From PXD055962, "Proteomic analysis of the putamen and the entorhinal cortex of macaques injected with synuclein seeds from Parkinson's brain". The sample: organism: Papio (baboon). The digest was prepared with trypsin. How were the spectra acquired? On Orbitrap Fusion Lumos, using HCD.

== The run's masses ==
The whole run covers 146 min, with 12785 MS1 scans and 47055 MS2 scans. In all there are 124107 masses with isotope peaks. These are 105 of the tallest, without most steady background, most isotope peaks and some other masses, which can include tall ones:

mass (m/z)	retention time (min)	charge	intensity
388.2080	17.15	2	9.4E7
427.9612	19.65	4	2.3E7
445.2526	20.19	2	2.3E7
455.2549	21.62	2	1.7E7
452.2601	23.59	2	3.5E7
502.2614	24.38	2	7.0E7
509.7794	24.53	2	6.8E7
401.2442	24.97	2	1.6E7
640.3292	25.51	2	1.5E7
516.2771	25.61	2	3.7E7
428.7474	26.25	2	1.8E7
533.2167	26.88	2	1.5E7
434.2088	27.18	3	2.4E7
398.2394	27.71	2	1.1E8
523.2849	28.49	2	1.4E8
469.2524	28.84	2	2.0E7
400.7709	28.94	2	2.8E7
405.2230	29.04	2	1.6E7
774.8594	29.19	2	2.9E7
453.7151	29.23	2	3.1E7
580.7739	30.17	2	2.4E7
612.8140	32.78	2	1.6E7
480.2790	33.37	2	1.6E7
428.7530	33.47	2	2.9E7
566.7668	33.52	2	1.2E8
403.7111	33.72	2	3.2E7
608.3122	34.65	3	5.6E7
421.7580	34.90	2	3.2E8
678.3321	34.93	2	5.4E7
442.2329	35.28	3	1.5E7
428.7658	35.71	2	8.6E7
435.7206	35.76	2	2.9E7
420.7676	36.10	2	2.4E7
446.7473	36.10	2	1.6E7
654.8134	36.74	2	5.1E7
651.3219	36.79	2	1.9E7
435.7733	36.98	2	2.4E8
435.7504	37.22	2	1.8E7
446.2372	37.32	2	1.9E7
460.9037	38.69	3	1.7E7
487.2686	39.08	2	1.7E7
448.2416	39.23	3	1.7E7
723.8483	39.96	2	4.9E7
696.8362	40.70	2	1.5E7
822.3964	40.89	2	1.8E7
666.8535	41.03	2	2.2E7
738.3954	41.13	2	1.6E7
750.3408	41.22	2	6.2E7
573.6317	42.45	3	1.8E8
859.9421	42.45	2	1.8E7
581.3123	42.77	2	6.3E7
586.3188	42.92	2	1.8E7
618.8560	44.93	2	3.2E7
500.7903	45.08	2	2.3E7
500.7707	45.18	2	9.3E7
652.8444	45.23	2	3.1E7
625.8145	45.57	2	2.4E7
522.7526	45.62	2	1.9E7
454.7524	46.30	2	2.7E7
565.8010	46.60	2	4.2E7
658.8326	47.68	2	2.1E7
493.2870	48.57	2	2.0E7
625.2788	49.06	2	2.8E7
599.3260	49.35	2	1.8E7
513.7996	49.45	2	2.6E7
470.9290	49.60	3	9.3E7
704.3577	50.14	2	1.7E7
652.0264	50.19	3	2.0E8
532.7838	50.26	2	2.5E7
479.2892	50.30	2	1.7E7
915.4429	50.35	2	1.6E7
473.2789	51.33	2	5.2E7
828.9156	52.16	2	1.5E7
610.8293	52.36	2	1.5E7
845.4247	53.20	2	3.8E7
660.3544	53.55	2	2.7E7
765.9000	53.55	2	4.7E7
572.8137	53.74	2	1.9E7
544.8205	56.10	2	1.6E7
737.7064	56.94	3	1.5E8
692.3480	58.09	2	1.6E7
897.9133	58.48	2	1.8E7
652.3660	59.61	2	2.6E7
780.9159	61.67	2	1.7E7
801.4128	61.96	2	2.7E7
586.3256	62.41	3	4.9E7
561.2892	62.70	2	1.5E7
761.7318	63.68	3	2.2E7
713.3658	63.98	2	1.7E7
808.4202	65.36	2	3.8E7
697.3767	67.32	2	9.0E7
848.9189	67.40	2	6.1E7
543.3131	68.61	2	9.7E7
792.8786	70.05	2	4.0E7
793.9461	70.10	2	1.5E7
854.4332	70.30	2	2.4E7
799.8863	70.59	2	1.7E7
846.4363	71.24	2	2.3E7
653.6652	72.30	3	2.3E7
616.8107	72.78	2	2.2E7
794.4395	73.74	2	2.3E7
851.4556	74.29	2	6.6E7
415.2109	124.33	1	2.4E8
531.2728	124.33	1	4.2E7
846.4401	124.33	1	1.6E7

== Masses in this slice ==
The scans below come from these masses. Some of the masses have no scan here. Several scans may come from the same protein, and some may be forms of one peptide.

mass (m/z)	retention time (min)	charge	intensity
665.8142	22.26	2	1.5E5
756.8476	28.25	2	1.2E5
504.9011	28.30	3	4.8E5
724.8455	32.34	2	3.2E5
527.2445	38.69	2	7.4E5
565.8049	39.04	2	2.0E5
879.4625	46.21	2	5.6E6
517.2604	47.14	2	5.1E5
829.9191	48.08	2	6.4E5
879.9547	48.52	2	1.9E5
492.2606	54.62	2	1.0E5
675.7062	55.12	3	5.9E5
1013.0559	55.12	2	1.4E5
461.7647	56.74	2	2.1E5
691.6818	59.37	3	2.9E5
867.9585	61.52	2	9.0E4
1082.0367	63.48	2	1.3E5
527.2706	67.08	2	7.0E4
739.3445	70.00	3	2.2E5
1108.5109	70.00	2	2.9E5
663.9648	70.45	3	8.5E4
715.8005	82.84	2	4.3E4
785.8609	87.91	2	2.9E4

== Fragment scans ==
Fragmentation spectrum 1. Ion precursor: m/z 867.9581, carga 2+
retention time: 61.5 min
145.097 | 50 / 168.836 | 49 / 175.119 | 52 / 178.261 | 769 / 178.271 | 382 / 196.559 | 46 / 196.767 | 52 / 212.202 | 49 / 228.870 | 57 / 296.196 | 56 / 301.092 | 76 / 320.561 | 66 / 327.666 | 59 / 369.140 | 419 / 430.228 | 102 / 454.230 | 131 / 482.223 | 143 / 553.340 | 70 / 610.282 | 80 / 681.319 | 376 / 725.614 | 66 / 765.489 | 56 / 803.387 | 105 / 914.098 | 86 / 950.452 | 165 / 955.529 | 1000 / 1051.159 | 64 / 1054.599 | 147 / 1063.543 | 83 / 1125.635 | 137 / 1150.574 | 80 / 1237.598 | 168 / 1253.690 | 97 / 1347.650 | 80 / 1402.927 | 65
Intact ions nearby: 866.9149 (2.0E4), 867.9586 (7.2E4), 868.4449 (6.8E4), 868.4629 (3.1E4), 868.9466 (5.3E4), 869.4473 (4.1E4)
Potential peptides:
* [-17.0265]-QEQIQAVPLANSQAVR (confidence 90%)
Protein: Plectin (PLEC, A0A8I5N612, Papio anubis)
Fragment matches: 175.12 y(1) | 369.14 b(3) | 454.23 a(4) | 482.22 b(4) | 610.28 b(5) | 681.32 b(6) | 955.53 y(9) | 1054.60 y(10) | 1125.64 y(11) | 1253.69 y(12)

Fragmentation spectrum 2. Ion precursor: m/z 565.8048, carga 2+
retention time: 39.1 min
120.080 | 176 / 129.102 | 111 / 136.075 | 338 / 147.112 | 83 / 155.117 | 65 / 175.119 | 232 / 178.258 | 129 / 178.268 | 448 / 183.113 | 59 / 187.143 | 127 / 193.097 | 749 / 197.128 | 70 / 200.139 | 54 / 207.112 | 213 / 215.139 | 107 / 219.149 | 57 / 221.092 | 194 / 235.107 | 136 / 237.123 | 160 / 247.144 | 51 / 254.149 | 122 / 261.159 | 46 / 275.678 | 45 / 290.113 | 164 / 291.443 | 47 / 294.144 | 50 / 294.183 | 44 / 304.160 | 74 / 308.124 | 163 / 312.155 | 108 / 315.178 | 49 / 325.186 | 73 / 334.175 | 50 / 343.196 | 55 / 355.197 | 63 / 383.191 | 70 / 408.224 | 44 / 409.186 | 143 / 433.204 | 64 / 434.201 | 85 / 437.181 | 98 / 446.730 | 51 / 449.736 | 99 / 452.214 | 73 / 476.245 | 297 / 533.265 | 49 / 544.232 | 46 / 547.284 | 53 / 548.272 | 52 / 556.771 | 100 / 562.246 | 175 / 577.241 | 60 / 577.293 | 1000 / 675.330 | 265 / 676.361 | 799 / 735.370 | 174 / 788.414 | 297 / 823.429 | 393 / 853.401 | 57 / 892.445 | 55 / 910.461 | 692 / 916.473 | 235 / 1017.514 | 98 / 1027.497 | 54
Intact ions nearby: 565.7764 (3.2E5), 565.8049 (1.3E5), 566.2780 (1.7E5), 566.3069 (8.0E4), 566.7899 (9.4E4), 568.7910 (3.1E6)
Potential peptides:
* LTQLLEEER (confidence 99%)
Protein: Shootin-1 (SHTN1, A0A096NTV1, Papio anubis)
Fragment matches: 175.12 y(1) | 187.14 a(2) | 197.13 b(2)-H2O | 215.14 b(2) | 304.16 y(2) | 325.19 b(3)-H2O | 343.20 b(3) | 433.20 y(3) | 449.74 y(7)-H2O++ | 544.23 y(4)-H2O | 562.25 y(4) | 675.33 y(5) | 788.41 y(6) | 916.47 y(7) | 1017.51 y(8)
Looks chimeric with: GYSFVTTAER [z=2] - 221.09 b(2) | 308.12 b(3) | 476.25 y(4) | 577.29 y(5) | 676.36 y(6) | 823.43 y(7) | 910.46 y(8)

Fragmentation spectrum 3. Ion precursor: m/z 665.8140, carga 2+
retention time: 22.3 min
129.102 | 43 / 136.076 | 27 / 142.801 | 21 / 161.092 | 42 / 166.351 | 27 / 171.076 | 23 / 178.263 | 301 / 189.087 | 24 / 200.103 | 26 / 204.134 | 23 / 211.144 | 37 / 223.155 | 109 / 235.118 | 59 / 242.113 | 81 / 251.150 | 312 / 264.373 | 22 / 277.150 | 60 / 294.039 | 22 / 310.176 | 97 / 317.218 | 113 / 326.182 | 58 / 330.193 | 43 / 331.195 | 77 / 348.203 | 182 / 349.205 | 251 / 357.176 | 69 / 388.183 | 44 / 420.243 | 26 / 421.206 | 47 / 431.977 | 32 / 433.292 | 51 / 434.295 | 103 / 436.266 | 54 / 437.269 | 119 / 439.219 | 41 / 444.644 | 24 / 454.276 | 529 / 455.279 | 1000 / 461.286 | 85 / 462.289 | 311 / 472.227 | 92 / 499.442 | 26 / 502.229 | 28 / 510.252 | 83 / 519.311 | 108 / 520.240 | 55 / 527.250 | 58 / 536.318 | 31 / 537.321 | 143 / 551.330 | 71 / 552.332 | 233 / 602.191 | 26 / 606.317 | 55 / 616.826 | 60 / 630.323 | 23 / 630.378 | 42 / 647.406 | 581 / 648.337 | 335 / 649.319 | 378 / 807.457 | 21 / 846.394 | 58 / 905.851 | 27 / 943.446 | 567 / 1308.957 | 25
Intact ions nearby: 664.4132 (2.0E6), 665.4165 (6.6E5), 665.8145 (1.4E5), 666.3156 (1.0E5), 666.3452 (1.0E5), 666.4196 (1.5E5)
Potential peptides:
* TSAQPGEGAVEER (confidence 90%)
Protein: Regulating synaptic membrane exocytosis 1 (RIMS1, A0A096NQJ3, Papio anubis)
Fragment matches: 161.09 a(2) | 171.08 b(2)-H2O | 189.09 b(2) | 242.11 b(3)-H2O | 388.18 b(4) | 472.23 y(9)++ | 527.25 y(10)-H2O++ | 846.39 y(8) | 943.45 y(9)

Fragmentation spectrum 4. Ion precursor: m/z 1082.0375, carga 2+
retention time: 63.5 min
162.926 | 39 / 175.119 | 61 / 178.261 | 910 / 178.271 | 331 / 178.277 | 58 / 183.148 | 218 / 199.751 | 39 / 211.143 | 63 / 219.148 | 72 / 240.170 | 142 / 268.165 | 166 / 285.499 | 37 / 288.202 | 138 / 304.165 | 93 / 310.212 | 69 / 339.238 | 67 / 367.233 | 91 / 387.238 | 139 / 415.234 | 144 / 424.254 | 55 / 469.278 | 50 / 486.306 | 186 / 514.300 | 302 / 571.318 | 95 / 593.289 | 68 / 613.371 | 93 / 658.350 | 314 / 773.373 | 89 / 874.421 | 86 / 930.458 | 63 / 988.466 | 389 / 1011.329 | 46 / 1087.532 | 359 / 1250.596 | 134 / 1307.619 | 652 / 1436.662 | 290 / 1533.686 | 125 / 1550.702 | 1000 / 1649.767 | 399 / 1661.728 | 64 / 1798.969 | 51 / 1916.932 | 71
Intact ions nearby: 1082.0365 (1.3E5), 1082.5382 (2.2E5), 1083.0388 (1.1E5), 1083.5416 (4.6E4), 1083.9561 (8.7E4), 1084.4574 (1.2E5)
Potential peptides:
* VFGPIVNEGYVNTDSGPELR (confidence 99%)
Protein: Synaptogyrin (A0A2I3NI89, Papio anubis)
Fragment matches: 175.12 y(1) | 183.15 int(PI-CO) | 211.14 int(PI) | 219.15 a(2) | 268.17 int(GPI) | 288.20 y(2) | 304.17 b(3) | 310.21 int(PIV) | 367.23 int(GPIV) | 415.23 int(FGPI) | 424.25 int(PIVN) | 486.31 a(5) | 514.30 b(5) | 571.32 y(5) | 613.37 b(6) | 658.35 y(6) | 773.37 y(7) | 874.42 y(8) | 930.46 y(17)++ | 988.47 y(9) | 1087.53 y(10) | 1250.60 y(11) | 1307.62 y(12) | 1436.66 y(13) | 1533.69 y(14)-NH3 | 1550.70 y(14) | 1649.77 b(16) | 1916.93 y(18)

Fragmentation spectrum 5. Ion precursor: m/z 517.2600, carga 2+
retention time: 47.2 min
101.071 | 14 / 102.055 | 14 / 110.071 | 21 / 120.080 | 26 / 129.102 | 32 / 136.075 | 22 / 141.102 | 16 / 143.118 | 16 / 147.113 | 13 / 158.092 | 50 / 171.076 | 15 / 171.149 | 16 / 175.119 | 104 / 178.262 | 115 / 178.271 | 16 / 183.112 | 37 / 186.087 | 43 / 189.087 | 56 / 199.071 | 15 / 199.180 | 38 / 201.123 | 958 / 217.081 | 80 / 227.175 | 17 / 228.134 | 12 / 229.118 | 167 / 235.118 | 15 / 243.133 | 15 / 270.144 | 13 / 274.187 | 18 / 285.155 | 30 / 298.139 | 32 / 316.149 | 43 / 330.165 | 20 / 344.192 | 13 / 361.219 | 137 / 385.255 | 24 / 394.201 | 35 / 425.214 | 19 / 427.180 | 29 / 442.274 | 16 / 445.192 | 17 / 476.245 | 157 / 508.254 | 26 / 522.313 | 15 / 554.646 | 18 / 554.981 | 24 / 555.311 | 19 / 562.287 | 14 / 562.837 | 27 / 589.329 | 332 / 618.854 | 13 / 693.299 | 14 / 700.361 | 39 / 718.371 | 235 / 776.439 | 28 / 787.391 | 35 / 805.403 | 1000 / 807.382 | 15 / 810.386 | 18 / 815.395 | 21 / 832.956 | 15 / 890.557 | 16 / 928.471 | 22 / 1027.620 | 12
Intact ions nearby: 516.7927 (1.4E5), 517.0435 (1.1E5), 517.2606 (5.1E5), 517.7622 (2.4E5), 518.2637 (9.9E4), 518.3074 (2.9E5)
Potential peptides:
* DLSELDSVR (confidence 99%)
Protein: Plectin (PLEC, A0A8I5N612, Papio anubis)
Fragment matches: 102.06 E immonium | 158.09 y(1)-NH3 | 175.12 y(1) | 189.09 int(SE-CO) | 199.07 int(SE-H2O) | 201.12 a(2) | 217.08 int(SE) | 229.12 b(2) | 243.13 int(EL) | 274.19 y(2) | 298.14 b(3)-H2O | 316.15 b(3) | 330.17 int(LSE) | 344.19 y(3)-NH3 | 361.22 y(3) | 394.20 y(7)-H2O++ | 427.18 b(4)-H2O | 445.19 b(4) | 476.25 y(4) | 508.25 precursor-H2O++ | 589.33 y(5) | 700.36 y(6)-H2O | 718.37 y(6) | 787.39 y(7)-H2O | 805.40 y(7)

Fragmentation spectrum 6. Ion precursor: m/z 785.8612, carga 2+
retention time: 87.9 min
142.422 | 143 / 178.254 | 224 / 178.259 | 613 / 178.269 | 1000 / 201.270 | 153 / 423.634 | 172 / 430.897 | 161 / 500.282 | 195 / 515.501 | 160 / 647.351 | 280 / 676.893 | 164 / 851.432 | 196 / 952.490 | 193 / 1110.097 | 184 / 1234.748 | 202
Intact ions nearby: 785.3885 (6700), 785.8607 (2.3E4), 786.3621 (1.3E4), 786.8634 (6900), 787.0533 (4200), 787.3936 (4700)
Potential peptides:
* [-17.0265]-QDTFSGTGFFPLDR (confidence 90%)
Protein: Ubiquitin carboxyl-terminal hydrolase 15 (USP15, A0A096MWR8, Papio anubis)
Fragment matches: 500.28 y(4) | 647.35 y(5) | 851.43 y(7) | 952.49 y(8)

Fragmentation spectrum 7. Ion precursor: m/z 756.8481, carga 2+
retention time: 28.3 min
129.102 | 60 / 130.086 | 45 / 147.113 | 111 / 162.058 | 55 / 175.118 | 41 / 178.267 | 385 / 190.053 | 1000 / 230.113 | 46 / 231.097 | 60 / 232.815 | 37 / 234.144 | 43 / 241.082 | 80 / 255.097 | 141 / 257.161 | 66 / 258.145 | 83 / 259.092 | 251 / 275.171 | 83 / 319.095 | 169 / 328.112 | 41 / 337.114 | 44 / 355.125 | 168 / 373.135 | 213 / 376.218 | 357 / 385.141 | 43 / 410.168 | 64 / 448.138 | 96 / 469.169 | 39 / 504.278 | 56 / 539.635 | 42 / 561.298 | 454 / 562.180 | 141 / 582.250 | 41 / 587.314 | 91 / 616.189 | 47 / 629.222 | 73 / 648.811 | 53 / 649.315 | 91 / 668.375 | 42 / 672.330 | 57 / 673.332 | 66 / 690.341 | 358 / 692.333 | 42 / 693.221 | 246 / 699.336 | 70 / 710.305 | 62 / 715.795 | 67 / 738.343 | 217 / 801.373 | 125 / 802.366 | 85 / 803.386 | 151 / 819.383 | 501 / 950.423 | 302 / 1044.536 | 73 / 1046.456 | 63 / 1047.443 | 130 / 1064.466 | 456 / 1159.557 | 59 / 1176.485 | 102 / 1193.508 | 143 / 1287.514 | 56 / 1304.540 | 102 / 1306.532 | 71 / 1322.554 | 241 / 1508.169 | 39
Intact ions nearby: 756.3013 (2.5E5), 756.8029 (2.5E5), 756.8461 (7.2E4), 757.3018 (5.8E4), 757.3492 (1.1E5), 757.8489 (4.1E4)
Potential peptides:
* DTHDQLSEPSEVR (confidence 90%)
Protein: Plectin (PLEC, A0A8I5N612, Papio anubis)
Fragment matches: 175.12 y(1) | 257.16 y(2)-NH3 | 469.17 b(4) | 587.31 y(5) | 648.81 y(11)++ | 699.34 y(12)++ | 710.31 b(6) | 803.39 y(7) | 1044.54 y(9) | 1159.56 y(10)

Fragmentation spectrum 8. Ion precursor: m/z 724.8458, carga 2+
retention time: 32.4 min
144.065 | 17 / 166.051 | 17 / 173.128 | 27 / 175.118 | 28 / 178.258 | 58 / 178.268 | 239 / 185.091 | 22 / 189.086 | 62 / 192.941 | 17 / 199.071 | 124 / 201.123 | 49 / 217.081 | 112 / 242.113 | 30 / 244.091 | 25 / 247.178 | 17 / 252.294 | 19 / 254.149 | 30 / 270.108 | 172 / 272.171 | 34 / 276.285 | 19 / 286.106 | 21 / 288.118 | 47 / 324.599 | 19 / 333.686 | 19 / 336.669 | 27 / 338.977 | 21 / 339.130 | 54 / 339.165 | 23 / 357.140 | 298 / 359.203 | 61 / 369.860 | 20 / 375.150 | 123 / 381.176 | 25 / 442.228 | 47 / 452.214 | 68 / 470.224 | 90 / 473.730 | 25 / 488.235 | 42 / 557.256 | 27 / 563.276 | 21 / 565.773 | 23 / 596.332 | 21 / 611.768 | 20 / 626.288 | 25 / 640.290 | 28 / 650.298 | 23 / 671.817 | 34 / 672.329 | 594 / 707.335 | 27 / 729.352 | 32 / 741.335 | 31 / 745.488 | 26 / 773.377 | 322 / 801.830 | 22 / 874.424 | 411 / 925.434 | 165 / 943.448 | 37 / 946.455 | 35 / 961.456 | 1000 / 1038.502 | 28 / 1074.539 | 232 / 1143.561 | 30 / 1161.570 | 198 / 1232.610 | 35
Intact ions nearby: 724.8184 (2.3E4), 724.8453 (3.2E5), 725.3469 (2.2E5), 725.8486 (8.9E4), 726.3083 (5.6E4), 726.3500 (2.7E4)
Potential peptides:
* DTASLSTTPSESPR (confidence 99%)
Protein: Gephyrin (GPHN, A0A2I3N0Y2, Papio anubis)
Fragment matches: 173.13 int(SL-CO) | 175.12 y(1) | 185.09 int(PS) | 189.09 a(2) | 199.07 b(2)-H2O | 201.12 int(SL) | 217.08 b(2) | 270.11 b(3)-H2O | 272.17 y(2) | 288.12 b(3) | 357.14 b(4)-H2O | 359.20 y(3) | 375.15 b(4) | 470.22 b(5)-H2O | 488.24 b(5) | 557.26 b(6)-H2O | 672.33 y(6) | 773.38 y(7) | 1074.54 y(10) | 1143.56 y(11)-H2O | 1161.57 y(11) | 1232.61 y(12)

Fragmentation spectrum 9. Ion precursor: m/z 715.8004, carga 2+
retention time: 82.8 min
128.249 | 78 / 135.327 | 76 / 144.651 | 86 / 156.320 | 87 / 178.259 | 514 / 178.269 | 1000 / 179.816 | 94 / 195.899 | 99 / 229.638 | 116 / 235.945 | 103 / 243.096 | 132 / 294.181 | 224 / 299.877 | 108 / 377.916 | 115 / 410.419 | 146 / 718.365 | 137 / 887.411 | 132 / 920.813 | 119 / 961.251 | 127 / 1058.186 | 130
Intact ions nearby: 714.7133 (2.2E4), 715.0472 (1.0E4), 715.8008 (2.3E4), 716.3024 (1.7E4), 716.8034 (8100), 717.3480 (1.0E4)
Potential peptides:
* C[+57.0215]EC[+57.0215]SQC[+57.0215]GRVFK (confidence 60%)
Protein: C2H2-type domain-containing protein (A0A096NES4, Papio anubis), if the peptide is right
Fragment matches: 294.18 y(2)

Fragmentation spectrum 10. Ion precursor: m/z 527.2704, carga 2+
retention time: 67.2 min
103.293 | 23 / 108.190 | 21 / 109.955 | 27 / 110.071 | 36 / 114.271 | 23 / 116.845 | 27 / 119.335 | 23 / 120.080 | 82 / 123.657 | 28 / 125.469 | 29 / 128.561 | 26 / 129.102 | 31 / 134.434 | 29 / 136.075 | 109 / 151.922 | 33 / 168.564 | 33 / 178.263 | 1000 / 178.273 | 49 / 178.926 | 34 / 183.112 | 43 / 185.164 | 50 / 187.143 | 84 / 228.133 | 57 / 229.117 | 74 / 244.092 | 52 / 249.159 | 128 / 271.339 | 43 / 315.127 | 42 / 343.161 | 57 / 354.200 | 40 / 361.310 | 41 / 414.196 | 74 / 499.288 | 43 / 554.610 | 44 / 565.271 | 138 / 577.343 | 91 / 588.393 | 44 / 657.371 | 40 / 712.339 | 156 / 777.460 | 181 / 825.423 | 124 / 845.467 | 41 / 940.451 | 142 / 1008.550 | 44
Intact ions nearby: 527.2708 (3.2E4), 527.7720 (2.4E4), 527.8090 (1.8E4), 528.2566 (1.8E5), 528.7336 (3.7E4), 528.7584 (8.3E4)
Potential peptides:
* IDLFDFQR (confidence 99%)
Protein: F-box/LRR-repeat protein 20 (FBXL20, A0A2I3M7U0, Papio anubis)
Fragment matches: 120.08 F immonium | 229.12 b(2) | 565.27 y(4) | 712.34 y(5) | 825.42 y(6) | 940.45 y(7)

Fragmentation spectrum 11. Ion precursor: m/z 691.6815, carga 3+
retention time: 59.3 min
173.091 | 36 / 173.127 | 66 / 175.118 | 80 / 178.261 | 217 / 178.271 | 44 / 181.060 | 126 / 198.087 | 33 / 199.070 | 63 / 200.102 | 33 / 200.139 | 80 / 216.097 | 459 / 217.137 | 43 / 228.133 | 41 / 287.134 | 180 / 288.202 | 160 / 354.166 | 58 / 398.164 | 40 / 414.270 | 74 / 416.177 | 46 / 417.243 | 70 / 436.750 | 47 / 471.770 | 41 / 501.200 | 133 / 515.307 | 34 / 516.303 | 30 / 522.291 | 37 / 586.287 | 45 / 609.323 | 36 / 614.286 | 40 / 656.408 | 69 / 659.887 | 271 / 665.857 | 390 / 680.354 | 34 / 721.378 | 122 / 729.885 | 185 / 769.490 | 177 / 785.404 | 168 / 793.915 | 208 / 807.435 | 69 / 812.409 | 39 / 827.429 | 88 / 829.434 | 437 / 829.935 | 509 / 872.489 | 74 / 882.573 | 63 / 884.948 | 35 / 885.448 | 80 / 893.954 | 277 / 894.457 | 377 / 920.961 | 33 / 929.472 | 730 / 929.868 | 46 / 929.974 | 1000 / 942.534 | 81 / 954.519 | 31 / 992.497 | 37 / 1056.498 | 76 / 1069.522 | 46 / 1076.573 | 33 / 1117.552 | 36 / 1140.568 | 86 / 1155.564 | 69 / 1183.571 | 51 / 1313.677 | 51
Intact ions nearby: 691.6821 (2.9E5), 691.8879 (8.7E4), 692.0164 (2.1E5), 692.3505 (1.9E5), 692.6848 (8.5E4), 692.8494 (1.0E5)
Potential peptides:
* SQAEAQQPVFDALRDELR (confidence 99%)
Protein: Plectin (PLEC, A0A8I5N612, Papio anubis)
Fragment matches: 175.12 y(1) | 198.09 b(2)-H2O | 199.07 b(2)-NH3 | 200.10 int(QA) | 216.10 b(2) | 287.13 b(3) | 288.20 y(2) | 398.16 b(4)-H2O | 416.18 b(4) | 417.24 y(3) | 436.75 y(7)++ | 665.86 y(11)++ | 721.38 y(12)-NH3++ | 729.89 y(12)++ | 785.40 y(13)-NH3++ | 793.92 y(13)++ | 829.43 y(14)++ | 829.94 y(14)++ M+1 | 872.49 y(7) | 884.95 y(15)-H2O++ | 885.45 y(15)-NH3++ | 893.95 y(15)++ | 894.46 y(15)++ M+1 | 920.96 y(16)-NH3++ | 929.47 y(16)++ | 929.97 y(16)++ M+1 | 1117.55 y(9)-NH3 | 1313.68 y(11)-NH3

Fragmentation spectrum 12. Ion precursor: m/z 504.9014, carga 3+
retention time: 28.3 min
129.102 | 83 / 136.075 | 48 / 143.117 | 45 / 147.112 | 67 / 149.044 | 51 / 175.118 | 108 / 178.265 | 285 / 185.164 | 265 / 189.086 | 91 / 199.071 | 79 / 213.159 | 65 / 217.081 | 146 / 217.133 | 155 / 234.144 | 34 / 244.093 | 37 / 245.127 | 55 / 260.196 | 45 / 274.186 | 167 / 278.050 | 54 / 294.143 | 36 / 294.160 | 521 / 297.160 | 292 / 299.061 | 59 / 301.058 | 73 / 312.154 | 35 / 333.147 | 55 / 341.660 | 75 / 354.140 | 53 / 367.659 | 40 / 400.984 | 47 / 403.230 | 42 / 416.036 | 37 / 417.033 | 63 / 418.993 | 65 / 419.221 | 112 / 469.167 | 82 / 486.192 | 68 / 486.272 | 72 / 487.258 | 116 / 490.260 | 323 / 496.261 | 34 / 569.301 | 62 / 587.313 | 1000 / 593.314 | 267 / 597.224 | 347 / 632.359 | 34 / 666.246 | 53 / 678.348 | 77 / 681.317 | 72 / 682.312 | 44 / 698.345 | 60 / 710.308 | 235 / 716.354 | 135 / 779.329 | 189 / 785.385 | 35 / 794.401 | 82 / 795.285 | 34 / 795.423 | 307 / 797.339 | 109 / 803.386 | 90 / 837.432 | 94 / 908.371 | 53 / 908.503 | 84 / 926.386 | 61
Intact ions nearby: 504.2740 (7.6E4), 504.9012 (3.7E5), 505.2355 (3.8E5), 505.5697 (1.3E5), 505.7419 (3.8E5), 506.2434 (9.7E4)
Same neutral mass as scan 7, at another charge and at about the same time. The peaks in common include that scan's b(4), b(6), y(1), y(5) and y(7).
Potential peptides:
* DTHDQLSEPSEVR (confidence 99%)
Protein: Plectin (PLEC, A0A8I5N612, Papio anubis)
Fragment matches: 175.12 y(1) | 189.09 a(2) | 199.07 b(2)-H2O | 217.08 b(2) | 244.09 int(DQ) | 274.19 y(2) | 294.16 y(5)++ | 354.14 b(3) | 403.23 y(3) | 469.17 b(4) | 490.26 y(4) | 569.30 y(5)-H2O | 587.31 y(5) | 597.22 b(5) | 682.31 a(6) | 698.35 y(6)-H2O | 710.31 b(6) | 716.35 y(6) | 779.33 b(7)-H2O | 797.34 b(7) | 803.39 y(7) | 908.37 b(8)-H2O | 926.39 b(8)

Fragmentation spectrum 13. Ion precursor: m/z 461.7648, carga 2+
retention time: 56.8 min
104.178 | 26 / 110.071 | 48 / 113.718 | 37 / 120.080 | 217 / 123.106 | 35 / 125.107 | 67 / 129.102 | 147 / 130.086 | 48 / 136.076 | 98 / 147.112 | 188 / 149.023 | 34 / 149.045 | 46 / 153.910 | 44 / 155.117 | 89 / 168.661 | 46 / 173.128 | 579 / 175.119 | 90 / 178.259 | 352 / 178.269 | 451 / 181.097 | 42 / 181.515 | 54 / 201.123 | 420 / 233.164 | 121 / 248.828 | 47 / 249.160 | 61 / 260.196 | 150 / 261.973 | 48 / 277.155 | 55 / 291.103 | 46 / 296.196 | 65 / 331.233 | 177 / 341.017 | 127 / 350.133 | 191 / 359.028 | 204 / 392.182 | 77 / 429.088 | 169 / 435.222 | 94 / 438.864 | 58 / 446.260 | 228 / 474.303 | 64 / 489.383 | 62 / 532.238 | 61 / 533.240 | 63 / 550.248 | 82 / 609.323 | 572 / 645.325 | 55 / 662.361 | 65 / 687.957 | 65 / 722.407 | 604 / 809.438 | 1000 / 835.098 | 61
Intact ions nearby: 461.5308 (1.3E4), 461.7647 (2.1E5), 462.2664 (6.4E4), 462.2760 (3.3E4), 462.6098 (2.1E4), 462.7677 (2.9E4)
Potential peptides:
* LSIYDALK (confidence 99%)
Protein: Plectin (PLEC, A0A8I5N612, Papio anubis)
Fragment matches: 129.10 y(1)-H2O | 130.09 y(1)-NH3 | 136.08 Y immonium | 147.11 y(1) | 173.13 a(2) | 201.12 b(2) | 249.16 int(IY-CO) | 260.20 y(2) | 277.16 int(IY) | 296.20 b(3)-H2O | 331.23 y(3) | 350.13 int(YDA) | 392.18 int(IYD) | 446.26 y(4) | 609.32 y(5) | 645.33 b(6)-H2O | 722.41 y(6) | 809.44 y(7)

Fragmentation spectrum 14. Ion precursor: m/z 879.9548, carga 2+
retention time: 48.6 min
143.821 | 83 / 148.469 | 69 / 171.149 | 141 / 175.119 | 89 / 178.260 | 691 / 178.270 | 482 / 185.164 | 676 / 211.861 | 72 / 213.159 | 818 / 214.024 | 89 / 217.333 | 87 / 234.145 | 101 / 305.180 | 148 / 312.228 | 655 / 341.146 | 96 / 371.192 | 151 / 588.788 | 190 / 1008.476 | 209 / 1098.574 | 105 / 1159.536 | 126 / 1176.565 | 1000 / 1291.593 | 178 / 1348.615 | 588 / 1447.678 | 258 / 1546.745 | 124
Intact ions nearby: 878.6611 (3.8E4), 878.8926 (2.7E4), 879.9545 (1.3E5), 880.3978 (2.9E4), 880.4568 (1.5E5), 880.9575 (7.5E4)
Potential peptides:
* VIVVGN[+0.9840]PANTNC[+57.0215]LTASK (confidence 99%)
Protein: Malate dehydrogenase (MDH1, A0A2I3MVX8, Papio anubis)
Fragment matches: 185.16 a(2) | 213.16 b(2) | 234.15 y(2) | 305.18 y(3) | 312.23 b(3) | 341.15 int(GN[+0.9840]PA) | 371.19 int(VVGN[+0.9840]) | 588.79 y(11)++ | 1008.48 y(9) | 1159.54 y(11)-NH3 | 1176.57 y(11) | 1291.59 y(12) | 1348.62 y(13) | 1447.68 y(14) | 1546.75 y(15)

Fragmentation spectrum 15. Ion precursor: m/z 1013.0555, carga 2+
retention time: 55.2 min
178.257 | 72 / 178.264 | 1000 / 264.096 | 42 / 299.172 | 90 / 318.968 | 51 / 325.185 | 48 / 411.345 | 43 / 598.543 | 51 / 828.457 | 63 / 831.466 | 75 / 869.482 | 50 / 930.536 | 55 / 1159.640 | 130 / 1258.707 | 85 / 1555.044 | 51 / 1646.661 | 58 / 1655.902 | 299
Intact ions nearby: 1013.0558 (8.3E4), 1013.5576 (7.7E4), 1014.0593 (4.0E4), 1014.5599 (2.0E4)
Potential peptides:
* AGVAAPATQVTQVTLQSVQR (confidence 90%)
Protein: Plectin (PLEC, A0A8I5N612, Papio anubis)
Fragment matches: 299.17 b(4) | 828.46 y(15)++ | 831.47 y(7) | 930.54 y(8) | 1159.64 y(10) | 1258.71 y(11) | 1655.90 y(15)

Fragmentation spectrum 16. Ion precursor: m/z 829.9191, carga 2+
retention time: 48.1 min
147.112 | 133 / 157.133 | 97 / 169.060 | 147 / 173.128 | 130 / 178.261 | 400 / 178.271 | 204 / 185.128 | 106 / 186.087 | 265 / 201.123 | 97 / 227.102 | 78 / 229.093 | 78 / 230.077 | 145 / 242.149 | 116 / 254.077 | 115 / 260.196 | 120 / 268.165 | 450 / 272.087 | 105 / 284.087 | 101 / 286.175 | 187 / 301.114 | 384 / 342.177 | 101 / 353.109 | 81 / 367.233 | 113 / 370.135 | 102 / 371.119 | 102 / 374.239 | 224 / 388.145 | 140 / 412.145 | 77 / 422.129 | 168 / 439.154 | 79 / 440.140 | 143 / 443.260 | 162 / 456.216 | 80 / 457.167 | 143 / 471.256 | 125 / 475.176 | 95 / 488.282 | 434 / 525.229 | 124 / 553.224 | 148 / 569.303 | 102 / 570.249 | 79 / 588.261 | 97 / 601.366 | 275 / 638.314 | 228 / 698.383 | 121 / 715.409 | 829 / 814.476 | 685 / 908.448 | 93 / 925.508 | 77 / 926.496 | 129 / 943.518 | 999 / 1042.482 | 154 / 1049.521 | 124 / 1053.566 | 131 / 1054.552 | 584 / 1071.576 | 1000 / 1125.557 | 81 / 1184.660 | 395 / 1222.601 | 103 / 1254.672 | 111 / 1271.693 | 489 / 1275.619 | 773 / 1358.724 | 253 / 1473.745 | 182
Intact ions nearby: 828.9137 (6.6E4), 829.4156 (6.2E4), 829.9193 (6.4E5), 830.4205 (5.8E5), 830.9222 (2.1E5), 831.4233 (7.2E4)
Potential peptides:
* ANDSSLQEVNLNNIK (confidence 75%)
Fragment matches: 147.11 y(1) | 169.06 b(2)-NH3 | 173.13 int(SL-CO) | 186.09 b(2) | 201.12 int(SL) | 229.09 int(NN) | 230.08 int(ND) | 242.15 int(LQ) | 260.20 y(2) | 284.09 b(3)-NH3 | 301.11 b(3) | 342.18 int(NLN) | 370.14 b(4)-H2O | 371.12 b(4)-NH3 | 374.24 y(3) | 388.15 b(4) | 456.22 int(NLNN) | 457.17 b(5)-H2O | 471.26 y(4)-NH3 | 475.18 b(5) | 488.28 y(4) | 570.25 b(6)-H2O | 588.26 b(6) | 601.37 y(5) | 698.38 y(6)-NH3 | 715.41 y(6) | 814.48 y(7) | 925.51 y(8)-H2O | 926.50 y(8)-NH3 | 943.52 y(8) | 1053.57 y(9)-H2O | 1054.55 y(9)-NH3 | 1071.58 y(9) | 1184.66 y(10) | 1254.67 y(11)-NH3 | 1271.69 y(11) | 1358.72 y(12) | 1473.75 y(13)

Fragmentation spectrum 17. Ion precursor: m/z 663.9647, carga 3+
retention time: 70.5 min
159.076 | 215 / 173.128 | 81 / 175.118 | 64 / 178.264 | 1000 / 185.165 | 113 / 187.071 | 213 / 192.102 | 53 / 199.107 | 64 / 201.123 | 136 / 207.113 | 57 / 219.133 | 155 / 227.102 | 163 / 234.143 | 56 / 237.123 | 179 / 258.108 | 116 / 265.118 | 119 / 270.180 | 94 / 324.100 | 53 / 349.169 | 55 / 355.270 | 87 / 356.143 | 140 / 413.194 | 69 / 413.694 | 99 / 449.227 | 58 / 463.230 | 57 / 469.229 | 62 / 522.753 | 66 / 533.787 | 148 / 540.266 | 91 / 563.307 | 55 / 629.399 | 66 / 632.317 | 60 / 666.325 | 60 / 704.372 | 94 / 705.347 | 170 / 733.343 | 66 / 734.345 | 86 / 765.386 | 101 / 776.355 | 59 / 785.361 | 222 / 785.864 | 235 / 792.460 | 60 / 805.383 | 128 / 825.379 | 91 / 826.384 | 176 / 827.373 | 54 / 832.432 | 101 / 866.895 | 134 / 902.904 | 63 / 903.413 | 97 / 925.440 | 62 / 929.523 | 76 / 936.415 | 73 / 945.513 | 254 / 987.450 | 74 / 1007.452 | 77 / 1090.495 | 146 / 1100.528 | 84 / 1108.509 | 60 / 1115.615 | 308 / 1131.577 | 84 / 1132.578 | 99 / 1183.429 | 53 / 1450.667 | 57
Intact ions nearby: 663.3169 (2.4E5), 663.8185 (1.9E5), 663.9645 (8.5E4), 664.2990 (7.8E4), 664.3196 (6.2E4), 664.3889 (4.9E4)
Potential peptides:
* DAAYC[+57.0215]FMSDHYLEVLR (confidence 99%)
Protein: Kelch repeat and BTB domain containing 11 (KBTBD11, A0A2I3MDD5, Papio anubis)
Fragment matches: 159.08 a(2) | 175.12 y(1) | 187.07 b(2) | 258.11 b(3) | 629.40 y(5) | 705.35 y(11)++ | 776.36 y(12)-H2O++ | 785.36 y(12)++ | 785.86 y(12)++ M+1 | 792.46 y(6) | 866.90 y(13)++ | 929.52 y(7) | 1131.58 y(9) | 1132.58 y(9) M+1

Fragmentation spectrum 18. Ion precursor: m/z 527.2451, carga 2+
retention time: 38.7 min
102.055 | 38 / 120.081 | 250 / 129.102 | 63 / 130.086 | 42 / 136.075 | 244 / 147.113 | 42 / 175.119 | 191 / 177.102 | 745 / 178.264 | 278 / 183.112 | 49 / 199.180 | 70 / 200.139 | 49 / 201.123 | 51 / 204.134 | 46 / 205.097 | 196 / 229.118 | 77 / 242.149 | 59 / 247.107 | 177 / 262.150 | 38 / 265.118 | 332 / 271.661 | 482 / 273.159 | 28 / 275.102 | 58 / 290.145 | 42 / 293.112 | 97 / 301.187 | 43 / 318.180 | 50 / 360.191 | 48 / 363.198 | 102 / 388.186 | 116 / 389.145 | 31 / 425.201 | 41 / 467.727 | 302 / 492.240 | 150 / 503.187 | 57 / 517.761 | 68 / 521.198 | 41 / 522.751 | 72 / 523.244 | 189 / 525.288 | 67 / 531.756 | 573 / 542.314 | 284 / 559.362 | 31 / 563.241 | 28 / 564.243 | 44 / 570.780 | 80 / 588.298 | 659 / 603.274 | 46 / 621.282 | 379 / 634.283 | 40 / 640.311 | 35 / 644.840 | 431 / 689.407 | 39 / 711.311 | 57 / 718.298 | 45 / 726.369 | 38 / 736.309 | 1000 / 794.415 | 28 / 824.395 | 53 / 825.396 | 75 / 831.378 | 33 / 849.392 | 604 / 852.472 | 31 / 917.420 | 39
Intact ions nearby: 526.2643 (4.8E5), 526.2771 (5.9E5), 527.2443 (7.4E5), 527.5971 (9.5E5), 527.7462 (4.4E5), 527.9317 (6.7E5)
Potential peptides:
* GFLDEETSR (confidence 99%)
Protein: Plectin (PLEC, A0A8I5N612, Papio anubis)
Fragment matches: 102.06 E immonium | 120.08 F immonium | 175.12 y(1) | 177.10 a(2) | 205.10 b(2) | 262.15 y(2) | 318.18 b(3) | 363.20 y(3) | 425.20 y(7)++ | 492.24 y(4) | 603.27 y(5)-H2O | 621.28 y(5) | 718.30 y(6)-H2O | 736.31 y(6) | 831.38 y(7)-H2O | 849.39 y(7)

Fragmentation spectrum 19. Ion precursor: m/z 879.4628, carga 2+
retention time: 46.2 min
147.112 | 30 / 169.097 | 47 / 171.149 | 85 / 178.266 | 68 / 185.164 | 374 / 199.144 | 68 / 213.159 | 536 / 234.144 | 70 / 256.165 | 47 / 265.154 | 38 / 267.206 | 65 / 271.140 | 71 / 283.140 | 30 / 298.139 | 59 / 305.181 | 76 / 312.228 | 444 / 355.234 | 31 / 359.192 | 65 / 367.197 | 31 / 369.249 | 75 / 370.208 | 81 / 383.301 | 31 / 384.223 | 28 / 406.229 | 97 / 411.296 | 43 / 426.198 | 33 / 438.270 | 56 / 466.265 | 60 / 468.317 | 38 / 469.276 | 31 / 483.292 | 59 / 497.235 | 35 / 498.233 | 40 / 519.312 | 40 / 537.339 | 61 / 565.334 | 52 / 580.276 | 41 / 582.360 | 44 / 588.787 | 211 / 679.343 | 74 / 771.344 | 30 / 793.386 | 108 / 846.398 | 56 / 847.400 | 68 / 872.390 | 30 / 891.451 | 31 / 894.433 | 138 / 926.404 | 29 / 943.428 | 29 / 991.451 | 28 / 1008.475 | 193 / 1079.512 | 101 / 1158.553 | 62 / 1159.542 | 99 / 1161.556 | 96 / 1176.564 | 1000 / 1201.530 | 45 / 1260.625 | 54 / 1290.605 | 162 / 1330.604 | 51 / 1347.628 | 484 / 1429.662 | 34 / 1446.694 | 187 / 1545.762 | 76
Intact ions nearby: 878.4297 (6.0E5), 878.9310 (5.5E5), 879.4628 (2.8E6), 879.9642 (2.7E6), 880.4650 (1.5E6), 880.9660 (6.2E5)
Against scan 14, the neutral mass is about 0.98 Da lighter. Shared peaks include scan 14's b(2), b(3), y(2), y(3), y(9), y(11) and y(11)++. Shifted by that mass: that scan's y(12) to 1290.61, y(13) to 1347.63, y(14) to 1446.69, y(15) to 1545.76.
Potential peptides:
* VIVVGNPANTNC[+57.0215]LTASK (confidence 99%)
Protein: Malate dehydrogenase (MDH1, A0A2I3MVX8, Papio anubis)
Fragment matches: 147.11 y(1) | 169.10 int(PA) | 171.15 int(VV-CO) | 185.16 a(2) | 199.14 int(VV) | 213.16 b(2) | 234.14 y(2) | 256.17 int(VVG) | 271.14 int(VGN) | 283.14 int(NPA) | 305.18 y(3) | 312.23 b(3) | 369.25 int(IVVG) | 370.21 int(VVGN) | 383.30 a(4) | 406.23 y(4) | 411.30 b(4) | 468.32 b(5) | 498.23 int(PANTN) | 519.31 y(5) | 565.33 b(6)-NH3 | 580.28 y(11)-NH3++ | 582.36 b(6) | 588.79 y(11)++ | 679.34 y(6) | 793.39 y(7) | 894.43 y(8) | 991.45 y(9)-NH3 | 1008.48 y(9) | 1079.51 y(10) | 1158.55 y(11)-H2O | 1159.54 y(11)-NH3 | 1176.56 y(11) | 1290.61 y(12) | 1330.60 y(13)-NH3 | 1347.63 y(13) | 1429.66 y(14)-NH3 | 1446.69 y(14) | 1545.76 y(15)

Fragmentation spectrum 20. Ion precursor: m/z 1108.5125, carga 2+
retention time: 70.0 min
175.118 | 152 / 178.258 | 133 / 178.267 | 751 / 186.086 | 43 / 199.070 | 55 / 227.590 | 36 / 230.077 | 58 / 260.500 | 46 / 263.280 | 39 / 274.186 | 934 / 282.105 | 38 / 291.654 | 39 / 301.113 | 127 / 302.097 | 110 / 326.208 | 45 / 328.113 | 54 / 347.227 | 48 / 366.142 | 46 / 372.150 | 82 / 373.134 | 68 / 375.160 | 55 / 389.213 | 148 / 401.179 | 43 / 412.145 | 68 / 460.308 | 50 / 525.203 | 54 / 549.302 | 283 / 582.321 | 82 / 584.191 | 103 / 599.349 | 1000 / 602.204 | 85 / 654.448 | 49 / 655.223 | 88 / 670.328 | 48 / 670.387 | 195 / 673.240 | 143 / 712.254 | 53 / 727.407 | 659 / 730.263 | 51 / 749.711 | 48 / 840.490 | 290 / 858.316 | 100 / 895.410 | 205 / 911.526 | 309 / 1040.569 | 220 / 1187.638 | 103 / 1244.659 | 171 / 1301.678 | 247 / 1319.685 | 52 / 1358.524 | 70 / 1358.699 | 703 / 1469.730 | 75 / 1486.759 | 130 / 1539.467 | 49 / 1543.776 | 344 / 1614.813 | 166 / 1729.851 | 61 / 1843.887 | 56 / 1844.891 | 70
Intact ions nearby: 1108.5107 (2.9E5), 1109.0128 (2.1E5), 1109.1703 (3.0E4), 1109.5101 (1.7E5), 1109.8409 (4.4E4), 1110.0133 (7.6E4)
Potential peptides:
* DGEAGGDAGQGGGFEALGAPLDVR (confidence 99%)
Protein: Kelch repeat and BTB domain containing 11 (KBTBD11, A0A2I3MDD5, Papio anubis)
Fragment matches: 175.12 y(1) | 186.09 int(GQ) | 230.08 int(GGD) | 274.19 y(2) | 301.11 int(AGGD) | 302.10 b(3) | 372.15 int(DAGQ) | 373.13 b(4) | 389.21 y(3) | 412.15 b(5)-H2O | 582.32 y(5)-NH3 | 584.19 b(7)-H2O | 599.35 y(5) | 602.20 b(7) | 655.22 b(8)-H2O | 670.39 y(6) | 673.24 b(8) | 712.25 b(9)-H2O | 727.41 y(7) | 730.26 b(9) | 840.49 y(8) | 858.32 b(10) | 911.53 y(9) | 1040.57 y(10) | 1187.64 y(11) | 1244.66 y(12) | 1301.68 y(13) | 1358.52 b(16)-H2O | 1358.70 y(14) | 1469.73 y(15)-NH3 | 1486.76 y(15) | 1543.78 y(16) | 1614.81 y(17) | 1729.85 y(18) | 1843.89 y(20) | 1844.89 y(20) M+1

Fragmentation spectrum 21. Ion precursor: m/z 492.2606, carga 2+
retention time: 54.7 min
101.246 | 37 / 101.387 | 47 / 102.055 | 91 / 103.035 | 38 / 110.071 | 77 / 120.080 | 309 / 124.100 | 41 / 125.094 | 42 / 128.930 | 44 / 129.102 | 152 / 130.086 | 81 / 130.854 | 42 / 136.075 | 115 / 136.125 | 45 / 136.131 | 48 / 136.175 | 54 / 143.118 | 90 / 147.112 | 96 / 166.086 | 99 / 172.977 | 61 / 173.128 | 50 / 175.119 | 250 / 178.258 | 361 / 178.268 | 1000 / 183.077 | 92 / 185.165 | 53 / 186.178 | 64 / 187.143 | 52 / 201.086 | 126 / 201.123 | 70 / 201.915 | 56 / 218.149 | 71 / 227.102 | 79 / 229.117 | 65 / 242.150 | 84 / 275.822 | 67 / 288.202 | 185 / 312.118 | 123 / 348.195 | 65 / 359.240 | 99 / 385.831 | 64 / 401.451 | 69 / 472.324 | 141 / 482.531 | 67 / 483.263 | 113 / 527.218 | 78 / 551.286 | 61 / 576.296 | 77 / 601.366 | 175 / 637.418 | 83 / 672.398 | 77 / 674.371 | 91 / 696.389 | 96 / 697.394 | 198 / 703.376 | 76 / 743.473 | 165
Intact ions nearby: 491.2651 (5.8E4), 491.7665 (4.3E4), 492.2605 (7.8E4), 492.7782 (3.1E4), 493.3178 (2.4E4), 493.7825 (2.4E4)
Potential peptides:
* [-17.0265]-QAEAELALR (confidence 99%)
Protein: Plectin (PLEC, A0A8I5N612, Papio anubis)
Fragment matches: 102.06 E immonium | 175.12 y(1) | 183.08 b(2) | 288.20 y(2) | 312.12 b(3) | 359.24 y(3) | 472.32 y(4) | 601.37 y(5) | 672.40 y(6)

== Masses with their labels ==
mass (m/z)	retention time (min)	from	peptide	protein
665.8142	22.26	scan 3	TSAQPGEGAVEER	RIMS1
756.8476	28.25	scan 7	DTHDQLSEPSEVR	PLEC
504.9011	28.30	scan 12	DTHDQLSEPSEVR	PLEC
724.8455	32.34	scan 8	DTASLSTTPSESPR	GPHN
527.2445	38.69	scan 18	GFLDEETSR	PLEC
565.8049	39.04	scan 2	LTQLLEEER	SHTN1
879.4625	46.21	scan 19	VIVVGNPANTNC[+57.0215]LTASK	MDH1
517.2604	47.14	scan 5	DLSELDSVR	PLEC
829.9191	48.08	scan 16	ANDSSLQEVNLNNIK (uncertain)	-
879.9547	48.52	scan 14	VIVVGN[+0.9840]PANTNC[+57.0215]LTASK	MDH1
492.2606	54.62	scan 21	[-17.0265]-QAEAELALR	PLEC
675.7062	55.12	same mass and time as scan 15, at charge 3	AGVAAPATQVTQVTLQSVQR	PLEC
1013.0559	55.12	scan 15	AGVAAPATQVTQVTLQSVQR	PLEC
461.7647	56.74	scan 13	LSIYDALK	PLEC
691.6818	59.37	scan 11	SQAEAQQPVFDALRDELR	PLEC
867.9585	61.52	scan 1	[-17.0265]-QEQIQAVPLANSQAVR	PLEC
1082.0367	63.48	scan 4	VFGPIVNEGYVNTDSGPELR	Synaptogyrin (A0A2I3NI89)
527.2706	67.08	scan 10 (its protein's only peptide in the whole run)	IDLFDFQR	FBXL20 (rests on one peptide)
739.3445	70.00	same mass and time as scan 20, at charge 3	DGEAGGDAGQGGGFEALGAPLDVR	KBTBD11
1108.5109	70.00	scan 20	DGEAGGDAGQGGGFEALGAPLDVR	KBTBD11
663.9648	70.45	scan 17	DAAYC[+57.0215]FMSDHYLEVLR	KBTBD11
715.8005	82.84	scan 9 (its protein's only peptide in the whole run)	C[+57.0215]EC[+57.0215]SQC[+57.0215]GRVFK (uncertain)	C2H2-type domain-containing protein (A0A096NES4), if the peptide is right (rests on one peptide)
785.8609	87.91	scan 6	[-17.0265]-QDTFSGTGFFPLDR	USP15

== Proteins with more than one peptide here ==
- Scans 1, 5, 7, 11, 12, 13, 15, 18 and 21: 8 peptides of Plectin (PLEC, A0A8I5N612, Papio anubis). These scans cover residues 569-588, 1256-1273, 1349-1364, 1631-1639, 3157-3164, 3280-3288, 3459-3467 and 3951-3963 of its 4666 residues.
- Scans 17 and 20: 2 peptides of Kelch repeat and BTB domain containing 11 (KBTBD11, A0A2I3MDD5, Papio anubis). These scans cover residues 253-268 and 578-601 of its 623 residues.